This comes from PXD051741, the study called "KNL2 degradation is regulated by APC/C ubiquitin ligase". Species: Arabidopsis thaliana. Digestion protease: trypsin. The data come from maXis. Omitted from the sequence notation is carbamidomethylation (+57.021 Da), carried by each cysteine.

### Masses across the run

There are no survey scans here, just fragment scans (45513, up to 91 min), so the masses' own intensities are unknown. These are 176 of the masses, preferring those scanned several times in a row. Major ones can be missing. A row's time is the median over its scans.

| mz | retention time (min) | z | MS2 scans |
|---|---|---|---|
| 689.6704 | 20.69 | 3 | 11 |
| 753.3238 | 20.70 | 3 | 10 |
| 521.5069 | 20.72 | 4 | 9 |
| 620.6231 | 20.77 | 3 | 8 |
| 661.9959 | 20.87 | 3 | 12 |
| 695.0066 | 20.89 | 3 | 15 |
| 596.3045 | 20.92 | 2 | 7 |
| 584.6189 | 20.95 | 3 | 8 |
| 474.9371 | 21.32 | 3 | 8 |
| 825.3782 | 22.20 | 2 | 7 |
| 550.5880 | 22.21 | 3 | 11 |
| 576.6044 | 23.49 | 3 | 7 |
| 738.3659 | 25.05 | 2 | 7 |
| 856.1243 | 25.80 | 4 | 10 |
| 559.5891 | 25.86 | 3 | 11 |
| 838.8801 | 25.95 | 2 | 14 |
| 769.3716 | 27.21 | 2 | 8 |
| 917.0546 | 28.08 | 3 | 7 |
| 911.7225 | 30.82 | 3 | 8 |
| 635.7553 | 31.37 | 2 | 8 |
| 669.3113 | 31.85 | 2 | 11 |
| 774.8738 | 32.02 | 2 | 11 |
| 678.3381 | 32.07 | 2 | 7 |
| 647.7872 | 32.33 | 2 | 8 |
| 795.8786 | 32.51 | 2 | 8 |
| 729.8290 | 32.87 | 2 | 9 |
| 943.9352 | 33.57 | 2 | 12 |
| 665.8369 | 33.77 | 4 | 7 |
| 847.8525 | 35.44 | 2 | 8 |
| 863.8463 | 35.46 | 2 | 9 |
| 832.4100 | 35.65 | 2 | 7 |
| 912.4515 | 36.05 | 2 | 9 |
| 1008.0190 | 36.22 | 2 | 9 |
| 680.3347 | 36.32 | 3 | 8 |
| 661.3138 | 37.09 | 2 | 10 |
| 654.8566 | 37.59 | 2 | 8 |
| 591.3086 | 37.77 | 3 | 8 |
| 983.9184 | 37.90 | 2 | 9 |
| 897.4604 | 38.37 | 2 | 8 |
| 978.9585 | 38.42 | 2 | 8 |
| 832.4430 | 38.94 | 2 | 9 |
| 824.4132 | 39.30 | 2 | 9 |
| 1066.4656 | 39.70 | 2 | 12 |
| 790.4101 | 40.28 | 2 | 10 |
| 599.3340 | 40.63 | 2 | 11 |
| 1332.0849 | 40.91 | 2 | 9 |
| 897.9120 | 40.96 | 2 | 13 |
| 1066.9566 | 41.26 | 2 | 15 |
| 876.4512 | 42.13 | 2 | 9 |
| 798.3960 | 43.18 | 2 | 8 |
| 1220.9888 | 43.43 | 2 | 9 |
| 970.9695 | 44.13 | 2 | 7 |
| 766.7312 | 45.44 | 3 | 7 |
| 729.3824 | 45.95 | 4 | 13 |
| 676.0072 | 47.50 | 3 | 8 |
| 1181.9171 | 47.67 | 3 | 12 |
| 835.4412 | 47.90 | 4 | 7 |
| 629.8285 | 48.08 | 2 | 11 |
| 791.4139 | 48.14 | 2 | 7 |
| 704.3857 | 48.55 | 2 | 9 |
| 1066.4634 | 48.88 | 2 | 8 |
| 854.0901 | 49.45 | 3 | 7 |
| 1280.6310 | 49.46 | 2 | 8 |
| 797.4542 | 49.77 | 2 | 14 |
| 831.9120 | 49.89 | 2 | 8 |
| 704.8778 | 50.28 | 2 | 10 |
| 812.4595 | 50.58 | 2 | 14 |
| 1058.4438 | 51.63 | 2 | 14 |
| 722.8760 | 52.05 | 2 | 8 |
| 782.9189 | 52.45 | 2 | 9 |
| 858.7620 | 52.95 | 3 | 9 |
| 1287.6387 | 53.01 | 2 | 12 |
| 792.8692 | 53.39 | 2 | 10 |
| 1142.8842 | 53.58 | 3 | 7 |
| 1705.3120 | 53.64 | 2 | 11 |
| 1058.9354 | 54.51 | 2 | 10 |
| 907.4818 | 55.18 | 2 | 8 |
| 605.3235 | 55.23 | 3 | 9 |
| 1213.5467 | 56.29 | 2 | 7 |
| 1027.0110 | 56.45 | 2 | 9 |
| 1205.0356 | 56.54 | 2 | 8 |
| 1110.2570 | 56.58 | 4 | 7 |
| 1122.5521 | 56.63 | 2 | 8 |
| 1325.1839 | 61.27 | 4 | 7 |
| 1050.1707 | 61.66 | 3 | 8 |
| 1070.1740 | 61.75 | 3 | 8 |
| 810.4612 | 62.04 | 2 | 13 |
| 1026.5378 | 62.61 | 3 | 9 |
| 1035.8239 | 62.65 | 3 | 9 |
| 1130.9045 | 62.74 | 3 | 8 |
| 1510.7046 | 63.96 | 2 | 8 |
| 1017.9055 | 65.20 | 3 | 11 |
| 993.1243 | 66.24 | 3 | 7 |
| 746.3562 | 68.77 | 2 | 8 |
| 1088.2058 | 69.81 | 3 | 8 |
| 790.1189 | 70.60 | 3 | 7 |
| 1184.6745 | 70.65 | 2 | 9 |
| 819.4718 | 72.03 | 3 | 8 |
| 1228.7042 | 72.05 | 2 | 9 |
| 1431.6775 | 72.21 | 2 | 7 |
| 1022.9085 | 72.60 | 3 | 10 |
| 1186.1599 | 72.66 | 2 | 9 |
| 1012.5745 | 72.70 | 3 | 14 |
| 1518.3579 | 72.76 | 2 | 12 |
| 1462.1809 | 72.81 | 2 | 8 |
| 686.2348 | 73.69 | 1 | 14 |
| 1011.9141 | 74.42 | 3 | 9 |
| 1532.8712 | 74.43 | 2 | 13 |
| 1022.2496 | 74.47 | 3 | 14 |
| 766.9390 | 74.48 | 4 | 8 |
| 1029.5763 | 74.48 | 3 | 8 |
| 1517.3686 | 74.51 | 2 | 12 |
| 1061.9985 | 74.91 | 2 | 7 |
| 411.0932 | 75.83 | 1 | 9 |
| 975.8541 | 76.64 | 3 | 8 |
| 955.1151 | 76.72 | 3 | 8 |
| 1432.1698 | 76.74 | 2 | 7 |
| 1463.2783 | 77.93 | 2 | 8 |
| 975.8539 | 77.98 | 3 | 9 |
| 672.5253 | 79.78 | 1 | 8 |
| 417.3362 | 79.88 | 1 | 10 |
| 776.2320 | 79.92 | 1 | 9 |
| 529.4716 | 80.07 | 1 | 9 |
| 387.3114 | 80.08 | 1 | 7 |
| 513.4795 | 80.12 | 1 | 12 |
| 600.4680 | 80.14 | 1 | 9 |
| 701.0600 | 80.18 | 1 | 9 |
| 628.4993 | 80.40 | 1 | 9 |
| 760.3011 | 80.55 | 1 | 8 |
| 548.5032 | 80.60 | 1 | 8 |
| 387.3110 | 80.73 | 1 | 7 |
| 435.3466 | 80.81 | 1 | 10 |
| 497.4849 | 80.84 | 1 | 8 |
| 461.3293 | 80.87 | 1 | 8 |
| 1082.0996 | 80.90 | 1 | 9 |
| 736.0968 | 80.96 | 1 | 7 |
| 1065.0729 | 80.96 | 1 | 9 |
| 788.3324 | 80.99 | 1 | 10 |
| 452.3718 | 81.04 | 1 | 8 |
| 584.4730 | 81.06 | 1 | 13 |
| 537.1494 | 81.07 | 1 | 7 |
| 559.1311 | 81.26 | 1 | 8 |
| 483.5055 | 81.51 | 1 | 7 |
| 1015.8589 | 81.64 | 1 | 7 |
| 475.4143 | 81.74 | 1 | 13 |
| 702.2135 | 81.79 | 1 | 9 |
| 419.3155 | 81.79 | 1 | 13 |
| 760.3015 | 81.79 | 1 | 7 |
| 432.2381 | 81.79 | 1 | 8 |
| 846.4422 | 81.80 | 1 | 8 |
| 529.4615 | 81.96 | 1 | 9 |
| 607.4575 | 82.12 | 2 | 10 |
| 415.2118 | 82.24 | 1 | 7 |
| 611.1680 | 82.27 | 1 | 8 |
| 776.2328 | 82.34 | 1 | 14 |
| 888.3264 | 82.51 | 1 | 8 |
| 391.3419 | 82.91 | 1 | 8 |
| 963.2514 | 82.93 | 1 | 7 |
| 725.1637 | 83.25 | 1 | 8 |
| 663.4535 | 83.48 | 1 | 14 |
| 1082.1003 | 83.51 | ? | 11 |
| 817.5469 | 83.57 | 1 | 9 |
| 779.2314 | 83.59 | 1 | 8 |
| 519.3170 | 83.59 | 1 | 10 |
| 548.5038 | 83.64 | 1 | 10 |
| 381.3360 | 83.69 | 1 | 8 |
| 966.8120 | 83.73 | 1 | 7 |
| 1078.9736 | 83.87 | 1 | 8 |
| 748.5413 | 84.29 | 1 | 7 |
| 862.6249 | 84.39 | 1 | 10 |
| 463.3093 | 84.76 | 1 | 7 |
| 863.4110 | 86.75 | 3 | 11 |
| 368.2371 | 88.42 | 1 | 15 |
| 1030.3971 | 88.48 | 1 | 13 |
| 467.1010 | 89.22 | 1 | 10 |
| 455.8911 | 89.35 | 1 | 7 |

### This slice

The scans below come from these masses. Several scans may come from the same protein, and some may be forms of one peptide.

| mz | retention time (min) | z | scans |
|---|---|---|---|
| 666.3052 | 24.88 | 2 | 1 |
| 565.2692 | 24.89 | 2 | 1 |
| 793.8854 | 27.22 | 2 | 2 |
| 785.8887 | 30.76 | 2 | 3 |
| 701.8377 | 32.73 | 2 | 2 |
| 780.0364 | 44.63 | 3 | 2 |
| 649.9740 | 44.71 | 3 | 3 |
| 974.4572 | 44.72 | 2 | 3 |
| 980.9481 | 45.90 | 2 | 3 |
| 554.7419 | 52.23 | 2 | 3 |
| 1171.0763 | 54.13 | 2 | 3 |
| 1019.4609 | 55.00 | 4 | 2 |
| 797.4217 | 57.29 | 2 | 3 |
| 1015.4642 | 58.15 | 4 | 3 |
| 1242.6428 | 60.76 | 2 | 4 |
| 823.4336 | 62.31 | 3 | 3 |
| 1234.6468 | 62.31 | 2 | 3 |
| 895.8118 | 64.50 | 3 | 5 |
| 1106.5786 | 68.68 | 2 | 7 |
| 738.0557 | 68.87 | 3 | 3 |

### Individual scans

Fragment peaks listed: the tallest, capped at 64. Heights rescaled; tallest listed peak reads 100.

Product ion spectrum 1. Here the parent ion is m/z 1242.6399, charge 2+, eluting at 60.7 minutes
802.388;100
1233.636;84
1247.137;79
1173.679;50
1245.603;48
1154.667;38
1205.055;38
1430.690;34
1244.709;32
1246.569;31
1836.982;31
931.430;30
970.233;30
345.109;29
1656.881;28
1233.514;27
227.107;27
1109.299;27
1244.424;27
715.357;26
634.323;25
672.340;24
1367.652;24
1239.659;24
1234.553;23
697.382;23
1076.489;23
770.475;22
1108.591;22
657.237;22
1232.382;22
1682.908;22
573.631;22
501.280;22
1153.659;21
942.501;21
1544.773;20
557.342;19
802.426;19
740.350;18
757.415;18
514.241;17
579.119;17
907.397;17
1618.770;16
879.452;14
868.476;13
Ions assigned: y4 at 501.280 | y7 +GPM(ox) at 802.388 | y8 +E at 931.430 | y13 at 1430.690 | b6 at 672.340 | b11 at 1153.659 | b16 at 1682.908 | b18 +GP at 1836.982 | precursor-H2O^2 at 1233.636
Suggested sequence: VLNMVDGVLLVVDSVEGPM(ox)PQTR
Probability correct: 90%
Protein: Putative elongation factor TypA-like SVR3, chloroplastic (SVR3, F4K410)

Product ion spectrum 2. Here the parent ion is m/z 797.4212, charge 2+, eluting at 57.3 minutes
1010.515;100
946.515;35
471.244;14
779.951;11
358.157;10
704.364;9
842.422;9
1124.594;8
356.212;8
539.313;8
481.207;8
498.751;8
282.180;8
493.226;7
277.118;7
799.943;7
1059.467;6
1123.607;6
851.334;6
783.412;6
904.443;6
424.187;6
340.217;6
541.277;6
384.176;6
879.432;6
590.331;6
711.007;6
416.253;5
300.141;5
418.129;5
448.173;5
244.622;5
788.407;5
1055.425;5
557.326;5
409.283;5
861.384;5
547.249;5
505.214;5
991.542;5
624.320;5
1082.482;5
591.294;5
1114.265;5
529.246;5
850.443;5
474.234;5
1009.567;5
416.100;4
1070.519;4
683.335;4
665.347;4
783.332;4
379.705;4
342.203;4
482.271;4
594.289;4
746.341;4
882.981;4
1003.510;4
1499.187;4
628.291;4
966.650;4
Ions assigned: y6 at 842.422 | y8 +PA at 1010.515 | y9 +L at 1123.607 | b3 +LDL at 342.203 | b4 +E at 471.244 | y5-CH4SO at 665.347 | y8-CH4SO at 946.515 | precursor-H2O^2 at 788.407 | internal LPA at 282.180 | internal DLE at 358.157 | internal LYM(ox) at 424.187
Suggested sequence: LDLELPALLYM(ox)MR
Probability correct: 50%
Runners-up: LDLELPALLYMM(ox)R (confidence 40%)
The fragments leave the site open.
Protein: ABC transporter F family member 1 (ABCF1, Q9FJH6)

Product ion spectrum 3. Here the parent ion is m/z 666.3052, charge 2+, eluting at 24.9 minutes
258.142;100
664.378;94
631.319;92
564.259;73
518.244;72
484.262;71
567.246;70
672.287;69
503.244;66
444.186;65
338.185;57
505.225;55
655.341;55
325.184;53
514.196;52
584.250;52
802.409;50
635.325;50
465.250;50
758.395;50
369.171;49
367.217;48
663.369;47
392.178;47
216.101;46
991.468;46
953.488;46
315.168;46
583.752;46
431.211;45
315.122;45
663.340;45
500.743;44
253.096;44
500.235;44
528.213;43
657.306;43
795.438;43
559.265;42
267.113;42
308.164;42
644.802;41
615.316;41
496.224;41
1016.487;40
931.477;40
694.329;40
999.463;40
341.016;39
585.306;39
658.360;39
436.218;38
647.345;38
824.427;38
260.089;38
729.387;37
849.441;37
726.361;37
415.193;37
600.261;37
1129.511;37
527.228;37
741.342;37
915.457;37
Ions assigned: y3 +HM(ox)K at 431.211 | y4 +S at 518.244 | y5 +I at 631.319 | y8 +QEQ at 1016.487 | b3 +WEQ at 444.186 | y4-H2O at 500.235 | y7-CH4SO at 824.427 | y8-NH3 at 999.463 | y9-H2O^2 at 564.259 | b9-H2O^2 at 584.250 | precursor-H2O^2 at 657.306
Suggested sequence: WEQEQISHM(ox)K
Probability correct: 98%
Protein: ABC transporter F family member 1 (ABCF1, Q9FJH6)

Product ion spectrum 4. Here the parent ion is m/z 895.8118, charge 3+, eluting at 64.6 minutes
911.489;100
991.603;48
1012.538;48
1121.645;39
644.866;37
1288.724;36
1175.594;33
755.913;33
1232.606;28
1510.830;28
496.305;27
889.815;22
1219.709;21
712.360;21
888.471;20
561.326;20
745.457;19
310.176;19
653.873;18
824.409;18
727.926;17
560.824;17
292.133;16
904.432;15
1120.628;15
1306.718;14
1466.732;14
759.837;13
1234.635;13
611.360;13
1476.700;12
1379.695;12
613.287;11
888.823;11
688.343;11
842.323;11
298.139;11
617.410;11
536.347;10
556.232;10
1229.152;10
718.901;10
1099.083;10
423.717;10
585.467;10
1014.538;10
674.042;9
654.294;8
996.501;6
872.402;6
Ions assigned: y2 +YK at 310.176 | y4 +LI at 536.347 | y7 +PDY at 911.489 | y8 +T at 1012.538 | y9 +Y at 1175.594 | y10 +G at 1232.606 | y11 +F at 1379.695 | y12 +S at 1466.732 | b6 at 617.410 | b7 +Q at 745.457 | b9 +FV at 991.603 | b10 +E at 1120.628 | b11 +V at 1219.709 | b12 +S at 1306.718 | b14 +FG at 1510.830 | y21-H2O^2 at 1229.152 | b12-H2O at 1288.724 | precursor-H2O^3 at 889.815
Suggested sequence: LPPPVLQFVEVSFGYTPDYLIYK
Probability correct: 98%
Protein: ABC transporter F family member 1 (ABCF1, Q9FJH6)

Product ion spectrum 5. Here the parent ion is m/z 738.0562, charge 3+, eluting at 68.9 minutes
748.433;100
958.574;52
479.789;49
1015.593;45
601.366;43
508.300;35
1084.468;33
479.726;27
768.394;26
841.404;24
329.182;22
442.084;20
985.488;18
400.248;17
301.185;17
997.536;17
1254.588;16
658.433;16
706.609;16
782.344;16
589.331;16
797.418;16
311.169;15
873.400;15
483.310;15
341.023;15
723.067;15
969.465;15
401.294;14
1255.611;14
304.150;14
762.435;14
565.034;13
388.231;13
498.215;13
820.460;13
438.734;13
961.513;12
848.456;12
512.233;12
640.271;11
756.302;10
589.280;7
Ions assigned: y5 at 601.366 | y5^2 at 301.185 | y6 +F at 748.433 | y8 +PL at 958.574 | y8^2 at 479.789 | y9 +G at 1015.593 | y9^2 at 508.300 | b4 at 329.182 | b10 at 969.465 | b11 +D at 1084.468 | b13 +LG at 1254.588 | b4-H2O at 311.169 | internal PDDLA at 512.233
Suggested sequence: AGLSPDDLAEDLGPLFEAIIR
Probability correct: 90%
Protein: Putative elongation factor TypA-like SVR3, chloroplastic (SVR3, F4K410)

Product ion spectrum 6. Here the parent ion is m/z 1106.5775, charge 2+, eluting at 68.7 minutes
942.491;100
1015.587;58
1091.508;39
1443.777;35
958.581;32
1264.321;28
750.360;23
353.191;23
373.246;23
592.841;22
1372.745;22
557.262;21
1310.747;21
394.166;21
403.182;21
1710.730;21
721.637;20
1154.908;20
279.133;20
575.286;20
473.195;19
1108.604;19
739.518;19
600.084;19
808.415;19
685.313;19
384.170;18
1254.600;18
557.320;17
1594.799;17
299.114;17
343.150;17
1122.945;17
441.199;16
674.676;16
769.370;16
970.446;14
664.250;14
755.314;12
The same neutral mass as scan 5, at another charge and at about the same time. Shared peaks include that scan's b13, y8 and y9.
Ions assigned: y8 at 958.581 | y9 +G at 1015.587 | y12 +EDL at 1372.745 | y13 +A at 1443.777 | y17^2 at 942.491 | b8 at 769.370 | b13 at 1254.600 | internal PDDL at 441.199
Suggested sequence: AGLSPDDLAEDLGPLFEAIIR
Probability correct: 90%
Protein: Putative elongation factor TypA-like SVR3, chloroplastic (SVR3, F4K410)

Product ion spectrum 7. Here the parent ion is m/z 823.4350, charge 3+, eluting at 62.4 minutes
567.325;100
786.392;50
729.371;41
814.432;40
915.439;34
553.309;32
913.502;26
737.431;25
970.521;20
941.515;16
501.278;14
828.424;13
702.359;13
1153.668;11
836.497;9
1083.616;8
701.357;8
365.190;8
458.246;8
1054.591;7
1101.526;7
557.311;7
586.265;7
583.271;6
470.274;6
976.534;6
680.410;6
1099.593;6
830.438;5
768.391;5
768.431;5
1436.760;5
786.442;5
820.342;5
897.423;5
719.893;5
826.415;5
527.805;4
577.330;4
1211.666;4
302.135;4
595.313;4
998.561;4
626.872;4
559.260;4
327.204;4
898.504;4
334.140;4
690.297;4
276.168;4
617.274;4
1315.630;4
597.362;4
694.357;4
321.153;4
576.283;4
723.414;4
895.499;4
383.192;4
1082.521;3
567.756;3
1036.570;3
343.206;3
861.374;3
Relative to scan 1, the neutral mass is about 15.98 Da lighter. Recurring here: that scan's b11 and y4. Shifted by that mass: that scan's y7 to 786.392, y8 to 915.439.
Ions assigned: y2 +TR at 276.168 | y4 +PQ at 501.278 | y6^2 +PM at 365.190 | y7 +G at 786.392 | y8 +E at 915.439 | y10 +SV at 1101.526 | y12 +VD at 1315.630 | b3 +VLN at 327.204 | b4 +M at 458.246 | b5 +V at 557.311 | b7 +DG at 729.371 | b8 +V at 828.424 | b9 +L at 941.515 | b10 +L at 1054.591 | b11 +V at 1153.668 | y7-H2O at 768.391 | y8-H2O at 897.423 | b10-H2O at 1036.570 | internal VDS at 302.135 | internal VEGP at 383.192
Suggested sequence: VLNMVDGVLLVVDSVEGPMPQTR
Probability correct: 99%
Protein: Putative elongation factor TypA-like SVR3, chloroplastic (SVR3, F4K410)

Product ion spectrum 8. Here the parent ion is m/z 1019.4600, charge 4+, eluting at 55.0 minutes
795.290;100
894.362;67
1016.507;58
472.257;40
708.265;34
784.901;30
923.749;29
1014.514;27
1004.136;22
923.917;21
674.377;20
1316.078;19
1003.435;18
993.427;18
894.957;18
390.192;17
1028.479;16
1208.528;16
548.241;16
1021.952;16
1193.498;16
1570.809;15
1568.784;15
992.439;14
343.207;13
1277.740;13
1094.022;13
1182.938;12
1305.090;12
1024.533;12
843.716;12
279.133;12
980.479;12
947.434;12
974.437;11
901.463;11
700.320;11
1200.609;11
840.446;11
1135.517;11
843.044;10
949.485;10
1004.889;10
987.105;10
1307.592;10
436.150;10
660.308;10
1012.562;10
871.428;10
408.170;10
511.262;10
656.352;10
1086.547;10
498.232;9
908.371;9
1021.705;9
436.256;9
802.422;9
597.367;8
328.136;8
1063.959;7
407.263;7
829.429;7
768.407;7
Ions assigned: y4 at 548.241 | y5 +C at 708.265 | y6 +S at 795.290 | y7 +V at 894.362 | y8 +V at 993.427 | y10 +EA at 1193.498 | b17^2 at 1016.507 | b24^3 at 923.749 | b10-NH3 at 1135.517
Suggested sequence: EIPIPDQMDIYHLSHEIEATDM(ox)SSLEAVVSCDEER
Probability correct: 35%
Runners-up: EIPIPDQM(ox)DIYHLSHEIEATDMSSLEAVVSCDEER (confidence 25%); anything else (confidence 40%)
The fragments leave the site open.
Protein: ABC transporter F family member 1 (ABCF1, Q9FJH6), if the peptide is right

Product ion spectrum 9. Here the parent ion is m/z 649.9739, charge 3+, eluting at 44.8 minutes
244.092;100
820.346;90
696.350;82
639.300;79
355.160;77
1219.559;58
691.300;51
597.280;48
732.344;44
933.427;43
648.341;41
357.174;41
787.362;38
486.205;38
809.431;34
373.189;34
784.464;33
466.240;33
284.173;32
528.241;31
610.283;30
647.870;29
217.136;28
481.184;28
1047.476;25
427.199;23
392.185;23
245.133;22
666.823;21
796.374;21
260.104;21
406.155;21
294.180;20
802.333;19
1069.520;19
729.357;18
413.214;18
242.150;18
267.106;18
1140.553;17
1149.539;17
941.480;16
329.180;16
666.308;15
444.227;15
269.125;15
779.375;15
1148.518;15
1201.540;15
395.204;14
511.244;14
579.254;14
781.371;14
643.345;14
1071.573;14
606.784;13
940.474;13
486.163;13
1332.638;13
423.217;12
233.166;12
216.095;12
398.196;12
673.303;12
Ions assigned: y2 +HK at 284.173 | y3 +E at 413.214 | y4 +D at 528.241 | y5 +Y at 691.300 | y6 +E at 820.346 | y7 +I at 933.427 | y8 +N at 1047.476 | y9 +T at 1148.518 | y10 +A at 1219.559 | y10^2 at 610.283 | y11 +L at 1332.638 | y11^2 at 666.823 | y12^2 +M at 732.344 | y13^2 +Q at 796.374 | b3 +DGA at 244.092 | b4 +L at 357.174 | b7 +QML at 729.357 | y3-H2O at 395.204 | y6-H2O at 802.333 | y10-H2O at 1201.540 | y13-H2O^2 at 787.362 | a3 at 216.095 | a4 at 329.180 | internal ML-CO at 217.136 | internal LQ at 242.150 | internal ML at 245.133 | internal QM at 260.104 | internal EH at 267.106 | internal LQM at 373.189 | internal ALQM at 444.227
Suggested sequence: DGALQMLATNIEYDEHK
Probability correct: 99%
Protein: Putative elongation factor TypA-like SVR3, chloroplastic (SVR3, F4K410)

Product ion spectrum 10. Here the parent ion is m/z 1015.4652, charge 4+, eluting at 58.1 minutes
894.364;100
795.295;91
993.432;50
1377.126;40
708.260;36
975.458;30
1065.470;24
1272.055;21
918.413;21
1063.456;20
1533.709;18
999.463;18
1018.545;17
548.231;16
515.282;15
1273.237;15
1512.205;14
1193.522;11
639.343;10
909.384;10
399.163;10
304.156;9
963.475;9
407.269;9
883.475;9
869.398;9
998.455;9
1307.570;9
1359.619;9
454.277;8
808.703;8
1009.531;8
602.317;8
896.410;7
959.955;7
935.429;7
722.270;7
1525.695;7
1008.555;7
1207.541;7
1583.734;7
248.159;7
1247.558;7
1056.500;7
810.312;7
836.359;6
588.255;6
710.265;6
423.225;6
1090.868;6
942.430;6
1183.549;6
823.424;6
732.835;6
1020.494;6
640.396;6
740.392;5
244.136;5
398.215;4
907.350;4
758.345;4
Ions assigned: y4 at 548.231 | y5 +C at 708.260 | y6 +S at 795.295 | y7 +V at 894.364 | y8 +V at 993.432 | y10 +EA at 1193.522 | b16^2 at 959.955 | b24^2 at 1377.126 | b24^3 at 918.413 | b27^2 +LEA at 1533.709 | y10-H2O^2 at 588.255 | internal PIPD at 423.225
Suggested sequence: EIPIPDQMDIYHLSHEIEATDMSSLEAVVSCDEER
Probability correct: 90%
Protein: ABC transporter F family member 1 (ABCF1, Q9FJH6)

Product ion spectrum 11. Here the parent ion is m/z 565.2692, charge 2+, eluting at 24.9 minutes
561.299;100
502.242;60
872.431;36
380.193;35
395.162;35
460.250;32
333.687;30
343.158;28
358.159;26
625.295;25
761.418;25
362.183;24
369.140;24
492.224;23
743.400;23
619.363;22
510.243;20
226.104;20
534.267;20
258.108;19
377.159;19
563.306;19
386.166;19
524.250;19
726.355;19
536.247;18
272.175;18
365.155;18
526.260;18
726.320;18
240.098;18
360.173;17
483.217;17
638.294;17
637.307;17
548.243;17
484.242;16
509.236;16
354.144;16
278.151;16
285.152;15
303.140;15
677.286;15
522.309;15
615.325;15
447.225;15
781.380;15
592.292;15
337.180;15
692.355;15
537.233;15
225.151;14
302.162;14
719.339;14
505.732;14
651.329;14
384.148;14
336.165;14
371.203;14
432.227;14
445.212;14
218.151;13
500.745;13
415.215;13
Ions assigned: y2 +MK at 278.151 | y3 +H at 415.215 | y4 +S at 502.242 | y5 +I at 615.325 | y6 +Q at 743.400 | y7 +E at 872.431 | y8^2 +Q at 500.745 | b2 +EQ at 258.108 | b8^2 at 492.224 | y4-H2O at 484.242 | y6-NH3 at 726.355 | b2-H2O at 240.098 | b3-H2O at 369.140 | b8-H2O^2 at 483.217 | internal QEQ at 386.166
Suggested sequence: EQEQISHMK
Probability correct: 99%
Protein: ABC transporter F family member 1 (ABCF1, Q9FJH6)

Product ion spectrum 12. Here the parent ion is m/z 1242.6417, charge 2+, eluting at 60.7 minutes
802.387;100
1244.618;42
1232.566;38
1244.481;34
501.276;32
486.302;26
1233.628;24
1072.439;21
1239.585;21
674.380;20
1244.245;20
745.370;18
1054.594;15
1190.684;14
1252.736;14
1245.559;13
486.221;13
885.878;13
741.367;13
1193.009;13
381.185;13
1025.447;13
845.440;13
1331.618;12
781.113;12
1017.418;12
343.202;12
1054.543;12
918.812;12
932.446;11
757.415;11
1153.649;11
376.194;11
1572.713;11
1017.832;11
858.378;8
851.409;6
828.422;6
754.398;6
Same precursor as scan 1 and at about the same time. The peaks in common include scan 1's b11, y4 and y7.
Ions assigned: y4 at 501.276 | y6 +PM(ox) at 745.370 | y7 +G at 802.387 | y11 at 1232.566 | y12 +V at 1331.618 | b8 at 828.422 | b10 +LL at 1054.594 | b11 +V at 1153.649 | b12 +V at 1252.736 | precursor-H2O^2 at 1233.628
Suggested sequence: VLNMVDGVLLVVDSVEGPM(ox)PQTR
Probability correct: 90%
Protein: Putative elongation factor TypA-like SVR3, chloroplastic (SVR3, F4K410)

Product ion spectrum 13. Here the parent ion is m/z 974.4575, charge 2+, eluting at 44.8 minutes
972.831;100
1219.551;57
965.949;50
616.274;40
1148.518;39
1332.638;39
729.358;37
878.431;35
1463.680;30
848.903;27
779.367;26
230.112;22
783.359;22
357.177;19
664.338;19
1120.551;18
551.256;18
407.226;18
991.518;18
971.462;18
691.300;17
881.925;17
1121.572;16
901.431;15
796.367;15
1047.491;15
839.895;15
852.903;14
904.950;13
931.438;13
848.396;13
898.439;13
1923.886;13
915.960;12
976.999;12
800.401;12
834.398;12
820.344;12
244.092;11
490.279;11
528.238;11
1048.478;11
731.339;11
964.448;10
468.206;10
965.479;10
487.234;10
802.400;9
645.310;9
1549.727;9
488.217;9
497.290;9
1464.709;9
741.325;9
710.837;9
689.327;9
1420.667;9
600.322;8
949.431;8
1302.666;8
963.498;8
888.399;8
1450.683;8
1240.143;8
Same neutral mass as scan 9, at another charge and at about the same time. Recurring here: scan 9's b7, y4, y5, y6, y9, y10, y11 and y13^2.
Ions assigned: y4 at 528.238 | y5 +Y at 691.300 | y6 +E at 820.344 | y9 +TNI at 1148.518 | y10 +A at 1219.551 | y11 +L at 1332.638 | y12 +M at 1463.680 | y13^2 +Q at 796.367 | y14^2 +L at 852.903 | b3 +DGA at 244.092 | b4 +L at 357.177 | b6 +QM at 616.274 | b7 +L at 729.358 | b8 +A at 800.401 | b9 +T at 901.431 | b13 at 1420.667 | b5-NH3 at 468.206 | b8-NH3 at 783.359 | precursor-NH3^2 at 965.949
Suggested sequence: DGALQMLATNIEYDEHK
Probability correct: 99%
Protein: Putative elongation factor TypA-like SVR3, chloroplastic (SVR3, F4K410)

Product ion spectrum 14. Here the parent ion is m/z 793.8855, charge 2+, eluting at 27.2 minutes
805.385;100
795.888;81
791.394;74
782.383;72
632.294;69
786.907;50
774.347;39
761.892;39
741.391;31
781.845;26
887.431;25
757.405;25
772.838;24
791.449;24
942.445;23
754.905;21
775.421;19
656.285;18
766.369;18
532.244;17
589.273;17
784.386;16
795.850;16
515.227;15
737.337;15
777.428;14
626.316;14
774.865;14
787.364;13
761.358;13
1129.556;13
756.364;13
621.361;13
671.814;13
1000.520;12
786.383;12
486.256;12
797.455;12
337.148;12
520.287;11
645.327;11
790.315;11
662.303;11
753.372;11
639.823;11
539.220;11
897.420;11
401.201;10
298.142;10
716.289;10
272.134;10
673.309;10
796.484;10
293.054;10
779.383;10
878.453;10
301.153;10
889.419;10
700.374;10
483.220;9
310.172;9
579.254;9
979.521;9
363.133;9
Ions assigned: y7 at 805.385 | y8 +H at 942.445 | y12^2 at 671.814 | y13^2 +M at 737.337 | b5 at 532.244 | b6 +L at 645.327 | b7 +H at 782.383 | y5-H2O at 589.273 | y7-CH4SO at 741.391 | y7-H2O at 787.364 | y12-CH4SO^2 at 639.823 | internal TGEL at 401.201
Suggested sequence: LMTGELHPTEGM(ox)VR
Probability correct: 90%
Protein: ABC transporter F family member 1 (ABCF1, Q9FJH6)

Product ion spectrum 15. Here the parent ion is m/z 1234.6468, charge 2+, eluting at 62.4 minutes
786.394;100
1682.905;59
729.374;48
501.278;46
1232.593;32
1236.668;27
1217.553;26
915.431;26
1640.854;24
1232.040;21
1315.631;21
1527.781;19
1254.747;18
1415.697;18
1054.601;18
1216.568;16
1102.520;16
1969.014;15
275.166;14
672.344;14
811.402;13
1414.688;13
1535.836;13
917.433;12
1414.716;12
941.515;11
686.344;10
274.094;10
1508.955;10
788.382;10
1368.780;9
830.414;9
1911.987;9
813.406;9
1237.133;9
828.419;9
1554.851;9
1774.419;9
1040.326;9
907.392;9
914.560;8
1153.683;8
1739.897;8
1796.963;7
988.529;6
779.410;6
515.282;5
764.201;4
Same neutral mass as scan 7, in a different charge state and at about the same time. Recurring here: scan 7's b8, b9, b10, b11, y4, y7, y8 and y12.
Ions assigned: y4 at 501.278 | y7 +GPM at 786.394 | y8 +E at 915.431 | y11 +DSV at 1216.568 | y12 +V at 1315.631 | y13 +V at 1414.688 | y14 +L at 1527.781 | y15 +L at 1640.854 | y17 +GV at 1796.963 | y18 +D at 1911.987 | b6 at 672.344 | b7 +G at 729.374 | b8 +V at 828.419 | b9 +L at 941.515 | b10 +L at 1054.601 | b11 +V at 1153.683 | b16 at 1682.905 | b17 +G at 1739.897 | b8-NH3 at 811.402 | b15-H2O at 1535.836 | y13 13C at 1415.697
Suggested sequence: VLNMVDGVLLVVDSVEGPMPQTR
Probability correct: 99%
Protein: Putative elongation factor TypA-like SVR3, chloroplastic (SVR3, F4K410)

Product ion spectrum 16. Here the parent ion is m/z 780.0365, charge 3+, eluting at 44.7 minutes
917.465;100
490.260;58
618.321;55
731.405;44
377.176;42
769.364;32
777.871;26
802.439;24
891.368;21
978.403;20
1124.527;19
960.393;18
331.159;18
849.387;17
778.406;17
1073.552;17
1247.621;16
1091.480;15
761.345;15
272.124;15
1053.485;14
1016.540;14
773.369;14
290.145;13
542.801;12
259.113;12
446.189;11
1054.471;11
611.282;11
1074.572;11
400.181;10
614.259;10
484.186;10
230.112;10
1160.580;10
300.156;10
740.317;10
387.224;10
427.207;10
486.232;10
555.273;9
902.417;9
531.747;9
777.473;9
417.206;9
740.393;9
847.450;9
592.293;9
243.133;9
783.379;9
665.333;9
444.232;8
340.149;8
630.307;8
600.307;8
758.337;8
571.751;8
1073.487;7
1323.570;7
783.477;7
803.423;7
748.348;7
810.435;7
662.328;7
Ions assigned: y2 +DR at 290.145 | y3 +S at 377.176 | y4 +I at 490.260 | y5 +Q at 618.321 | y6 +L at 731.405 | y7 +A at 802.439 | y8 +D at 917.465 | y9 +V at 1016.540 | y10 +G at 1073.552 | y11 +S at 1160.580 | y12 +S at 1247.621 | b3 +SAA at 230.112 | b4 +T at 331.159 | b10 at 891.368 | b11 +S at 978.403 | b12 +L at 1091.480 | y5-H2O at 600.307 | y15-NH3^2 at 773.369 | b5-H2O at 400.181 | b9-H2O at 758.337 | b11-H2O at 960.393 | internal N(deam)GV at 272.124 | internal DAL at 300.156
Suggested sequence: SAATSSN(deam)GVDSLSSGVDALQISDR
Probability correct: 95%
Protein: ABC transporter F family member 1 (ABCF1, Q9FJH6)

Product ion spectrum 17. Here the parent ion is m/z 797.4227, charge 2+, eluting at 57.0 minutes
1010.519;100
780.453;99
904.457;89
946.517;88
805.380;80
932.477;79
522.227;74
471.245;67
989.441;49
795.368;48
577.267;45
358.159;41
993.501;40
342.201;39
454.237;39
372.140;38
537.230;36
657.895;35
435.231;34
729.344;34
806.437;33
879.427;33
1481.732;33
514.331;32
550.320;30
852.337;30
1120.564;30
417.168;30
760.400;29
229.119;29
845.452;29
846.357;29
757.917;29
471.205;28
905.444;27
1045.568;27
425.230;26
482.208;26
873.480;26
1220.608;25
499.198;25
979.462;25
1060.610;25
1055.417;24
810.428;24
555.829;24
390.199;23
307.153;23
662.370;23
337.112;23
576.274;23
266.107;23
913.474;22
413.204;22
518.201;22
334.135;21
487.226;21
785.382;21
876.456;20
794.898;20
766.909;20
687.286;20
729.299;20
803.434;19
Ions assigned: y5 at 729.344 | y8 +PAL at 1010.519 | b2 +LD at 229.119 | b3 +L at 342.201 | b4 +E at 471.245 | y6-NH3^2 at 413.204 | y8-CH4SO at 946.517
Suggested sequence: LDLELPALLYM(ox)MR
Probability correct: 55%
Runners-up: LDLELPALLYMM(ox)R (confidence 40%)
The fragments leave the site open.
Protein: ABC transporter F family member 1 (ABCF1, Q9FJH6)

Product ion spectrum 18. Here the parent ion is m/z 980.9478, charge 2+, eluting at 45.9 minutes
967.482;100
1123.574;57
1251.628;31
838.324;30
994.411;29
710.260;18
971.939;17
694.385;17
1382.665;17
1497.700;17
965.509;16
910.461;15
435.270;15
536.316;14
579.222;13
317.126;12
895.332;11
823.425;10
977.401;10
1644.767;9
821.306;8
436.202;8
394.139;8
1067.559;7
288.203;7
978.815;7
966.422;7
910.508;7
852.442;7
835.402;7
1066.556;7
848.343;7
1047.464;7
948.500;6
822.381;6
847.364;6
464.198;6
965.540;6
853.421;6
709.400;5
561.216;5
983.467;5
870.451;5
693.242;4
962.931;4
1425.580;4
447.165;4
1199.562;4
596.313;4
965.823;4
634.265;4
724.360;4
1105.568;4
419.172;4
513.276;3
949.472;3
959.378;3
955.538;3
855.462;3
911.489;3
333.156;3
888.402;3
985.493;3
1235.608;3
Ions assigned: y2 +LR at 288.203 | y3 +F at 435.270 | y4 +T at 536.316 | y6 +GT at 694.385 | y7 +E at 823.425 | y8 +S at 910.461 | y9 +G at 967.482 | y10 +V at 1066.556 | y11 +G at 1123.574 | y12 +Q at 1251.628 | y13 +M at 1382.665 | y14 +D at 1497.700 | y15 +F at 1644.767 | y16^2 +M at 888.402 | b3 +GQM at 317.126 | b4 +F at 464.198 | b5 +D at 579.222 | b6 +M at 710.260 | b7 +Q at 838.324 | b8 +G at 895.332 | b9 +V at 994.411 | b14 at 1425.580 | y9-H2O at 949.472 | y11-H2O at 1105.568 | b4-NH3 at 447.165 | b5-H2O at 561.216 | b6-NH3 at 693.242 | b7-NH3 at 821.306 | b9-NH3 at 977.401 | a4 at 436.202 | a9 at 966.422 | precursor-H2O^2 at 971.939 | y10 13C at 1067.559
Suggested sequence: GQMFDMQGVGSEGTTFLR
Probability correct: 99%
Protein: Putative elongation factor TypA-like SVR3, chloroplastic (SVR3, F4K410)

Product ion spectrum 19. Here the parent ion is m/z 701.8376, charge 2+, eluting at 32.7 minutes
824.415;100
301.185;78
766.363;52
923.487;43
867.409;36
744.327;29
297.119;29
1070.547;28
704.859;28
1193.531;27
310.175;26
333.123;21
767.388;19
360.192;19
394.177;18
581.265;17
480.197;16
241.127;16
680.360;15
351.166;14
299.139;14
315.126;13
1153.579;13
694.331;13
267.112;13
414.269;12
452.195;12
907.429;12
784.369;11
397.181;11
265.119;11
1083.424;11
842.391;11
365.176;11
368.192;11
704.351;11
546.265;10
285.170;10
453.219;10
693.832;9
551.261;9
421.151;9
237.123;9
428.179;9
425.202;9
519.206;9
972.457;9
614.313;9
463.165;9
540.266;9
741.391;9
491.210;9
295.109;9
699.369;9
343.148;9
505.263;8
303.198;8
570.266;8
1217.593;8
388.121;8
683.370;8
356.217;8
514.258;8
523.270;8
Ions assigned: y2 +YK at 310.175 | y6 at 680.360 | y7 +S at 767.388 | y8 +G at 824.415 | y9 +V at 923.487 | y10 +F at 1070.547 | y11 +M(ox) at 1217.593 | b3 +GQM(ox) at 333.123 | b4 +F at 480.197 | b4-NH3 at 463.165 | a4 at 452.195 | internal M(ox)FV at 394.177
Suggested sequence: GQM(ox)FVGSGVDVYK
Probability correct: 99%
Protein: Putative elongation factor TypA-like SVR3, chloroplastic (SVR3, F4K410)

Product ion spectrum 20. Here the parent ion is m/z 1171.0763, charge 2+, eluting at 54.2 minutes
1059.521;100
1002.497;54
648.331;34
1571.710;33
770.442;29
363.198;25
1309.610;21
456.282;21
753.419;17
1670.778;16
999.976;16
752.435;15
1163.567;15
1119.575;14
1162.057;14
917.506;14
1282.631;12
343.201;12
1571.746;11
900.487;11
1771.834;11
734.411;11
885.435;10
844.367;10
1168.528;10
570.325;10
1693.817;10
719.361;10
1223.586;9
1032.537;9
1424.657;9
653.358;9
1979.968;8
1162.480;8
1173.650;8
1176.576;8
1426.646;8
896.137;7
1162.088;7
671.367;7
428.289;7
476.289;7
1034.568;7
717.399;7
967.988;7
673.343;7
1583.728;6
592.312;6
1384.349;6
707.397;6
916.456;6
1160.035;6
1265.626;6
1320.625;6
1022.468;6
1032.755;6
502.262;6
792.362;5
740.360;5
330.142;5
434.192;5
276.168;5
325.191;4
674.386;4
Ions assigned: y2 +TR at 276.168 | y3 +S at 363.198 | y4 +I at 476.289 | y6 +GD at 648.331 | y7 +A at 719.361 | y9 +PW at 1002.497 | y10 +G at 1059.521 | y12 +SY at 1309.610 | y13 +D at 1424.657 | y14 +F at 1571.710 | y15 +V at 1670.778 | y16 +T at 1771.834 | y18^2 +LN at 999.976 | b4 at 343.201 | b5 +L at 456.282 | b6 +N at 570.325 | b7 +T at 671.367 | b8 +V at 770.442 | b9 +F at 917.506 | b10 +D at 1032.537 | b11 +S at 1119.575 | b12 +Y at 1282.631 | b16 at 1693.817 | b4-H2O at 325.191 | b7-H2O at 653.358 | b8-H2O at 752.435 | b8-NH3 at 753.419 | b9-NH3 at 900.487 | b12-NH3 at 1265.626 | a5 at 428.289 | precursor-H2O^2 at 1162.057
Suggested sequence: GTAILNTVFDSYGPWAGDISTR
Probability correct: 99%
Protein: Putative elongation factor TypA-like SVR3, chloroplastic (SVR3, F4K410)

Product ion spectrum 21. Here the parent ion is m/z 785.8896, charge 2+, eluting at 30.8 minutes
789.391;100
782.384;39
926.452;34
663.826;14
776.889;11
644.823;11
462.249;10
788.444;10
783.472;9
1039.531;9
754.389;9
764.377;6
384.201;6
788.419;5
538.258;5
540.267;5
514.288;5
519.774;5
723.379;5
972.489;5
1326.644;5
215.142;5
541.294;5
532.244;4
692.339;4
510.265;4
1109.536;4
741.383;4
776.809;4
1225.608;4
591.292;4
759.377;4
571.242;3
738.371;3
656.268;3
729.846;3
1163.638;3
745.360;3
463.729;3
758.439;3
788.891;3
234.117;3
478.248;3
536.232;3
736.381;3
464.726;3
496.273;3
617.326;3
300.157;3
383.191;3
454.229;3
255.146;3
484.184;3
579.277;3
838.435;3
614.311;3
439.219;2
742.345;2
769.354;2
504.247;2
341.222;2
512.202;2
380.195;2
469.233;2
Against scan 14, the neutral mass is about 15.99 Da lighter. The peaks in common include that scan's b5 and b7. Moved by the same mass, divided by the ion's charge: scan 14's y7 to 789.391, y8 to 926.452, y12^2 to 663.826.
Ions assigned: y4 at 462.249 | y5 +E at 591.292 | y6 +T at 692.339 | y7 +P at 789.391 | y8 +H at 926.452 | y8^2 at 463.729 | y9 +L at 1039.531 | y11 +GE at 1225.608 | y12 +T at 1326.644 | y12^2 at 663.826 | b5 at 532.244 | b7 +LH at 782.384 | b10 +PTE at 1109.536 | b7-H2O at 764.377 | a5 at 504.247 | a7 at 754.389 | precursor-H2O^2 at 776.889 | internal GEL at 300.157 | internal ELH at 380.195
Suggested sequence: LMTGELHPTEGMVR
Probability correct: 99%
Protein: ABC transporter F family member 1 (ABCF1, Q9FJH6)

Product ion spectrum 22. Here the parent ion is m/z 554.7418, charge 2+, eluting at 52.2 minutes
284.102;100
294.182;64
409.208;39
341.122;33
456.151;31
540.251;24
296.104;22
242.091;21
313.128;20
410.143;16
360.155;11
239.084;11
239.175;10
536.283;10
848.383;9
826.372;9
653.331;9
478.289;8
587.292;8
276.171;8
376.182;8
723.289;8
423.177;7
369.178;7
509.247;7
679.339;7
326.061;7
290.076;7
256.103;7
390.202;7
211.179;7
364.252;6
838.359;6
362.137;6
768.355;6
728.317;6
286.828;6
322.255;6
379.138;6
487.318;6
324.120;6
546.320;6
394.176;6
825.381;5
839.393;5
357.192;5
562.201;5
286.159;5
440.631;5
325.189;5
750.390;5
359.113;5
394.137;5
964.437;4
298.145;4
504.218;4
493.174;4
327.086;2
Ions assigned: y2 +FK at 294.182 | y3 +D at 409.208 | y4 +M at 540.251 | y5 +I at 653.331 | y6 +D at 768.355 | y7 +G at 825.381 | b2 +WN(-nh3) at 284.102 | b3 +G at 341.122 | b4 +D at 456.151 | y2-H2O at 276.171 | a3 at 313.128
Suggested sequence: WN(-nh3)GDIMDFK
Probability correct: 70%
Runners-up: anything else (confidence 30%)
Protein: ABC transporter F family member 1 (ABCF1, Q9FJH6), if the peptide is right

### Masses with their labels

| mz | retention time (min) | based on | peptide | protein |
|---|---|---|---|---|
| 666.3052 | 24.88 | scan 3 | WEQEQISHM(ox)K | ABCF1 |
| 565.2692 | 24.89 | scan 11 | EQEQISHMK | ABCF1 |
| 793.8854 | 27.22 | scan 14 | LMTGELHPTEGM(ox)VR | ABCF1 |
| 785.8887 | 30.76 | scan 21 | LMTGELHPTEGMVR | ABCF1 |
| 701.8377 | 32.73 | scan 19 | GQM(ox)FVGSGVDVYK | SVR3 |
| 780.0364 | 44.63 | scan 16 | SAATSSN(deam)GVDSLSSGVDALQISDR | ABCF1 |
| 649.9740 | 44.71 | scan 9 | DGALQMLATNIEYDEHK | SVR3 |
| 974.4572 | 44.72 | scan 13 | DGALQMLATNIEYDEHK | SVR3 |
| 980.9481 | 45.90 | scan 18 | GQMFDMQGVGSEGTTFLR | SVR3 |
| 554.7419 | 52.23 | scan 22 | WN(-nh3)GDIMDFK (uncertain) | ABCF1, if the peptide is right |
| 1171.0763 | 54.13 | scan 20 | GTAILNTVFDSYGPWAGDISTR | SVR3 |
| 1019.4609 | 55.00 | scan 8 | EIPIPDQMDIYHLSHEIEATDM(ox)SSLEAVVSCDEER (only a guess) | ABCF1, if the peptide is right |
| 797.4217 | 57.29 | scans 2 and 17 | LDLELPALLYM(ox)MR (site uncertain) | ABCF1 |
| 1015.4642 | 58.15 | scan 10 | EIPIPDQMDIYHLSHEIEATDMSSLEAVVSCDEER | ABCF1 |
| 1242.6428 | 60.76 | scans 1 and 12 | VLNMVDGVLLVVDSVEGPM(ox)PQTR | SVR3 |
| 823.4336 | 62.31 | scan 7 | VLNMVDGVLLVVDSVEGPMPQTR | SVR3 |
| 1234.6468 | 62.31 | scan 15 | VLNMVDGVLLVVDSVEGPMPQTR | SVR3 |
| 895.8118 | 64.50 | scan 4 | LPPPVLQFVEVSFGYTPDYLIYK | ABCF1 |
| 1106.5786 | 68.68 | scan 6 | AGLSPDDLAEDLGPLFEAIIR | SVR3 |
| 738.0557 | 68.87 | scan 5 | AGLSPDDLAEDLGPLFEAIIR | SVR3 |

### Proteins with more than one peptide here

- Scans 1, 5, 6, 7, 9, 12, 13, 15, 18, 19 and 20: 6 peptides of Putative elongation factor TypA-like SVR3, chloroplastic (SVR3, F4K410). These scans cover residues 165-187, 249-269, 279-295, 501-518, 539-560 and 585-597 of its 675 residues.
- Scans 2, 3, 4, 10, 11, 14, 16, 17 and 21: 7 peptides of ABC transporter F family member 1 (ABCF1, Q9FJH6). These scans cover residues 31-54, 118-152, 314-323, 375-397, 425-438 and 456-468 of its 595 residues. Scans 8 and 22 may belong here too.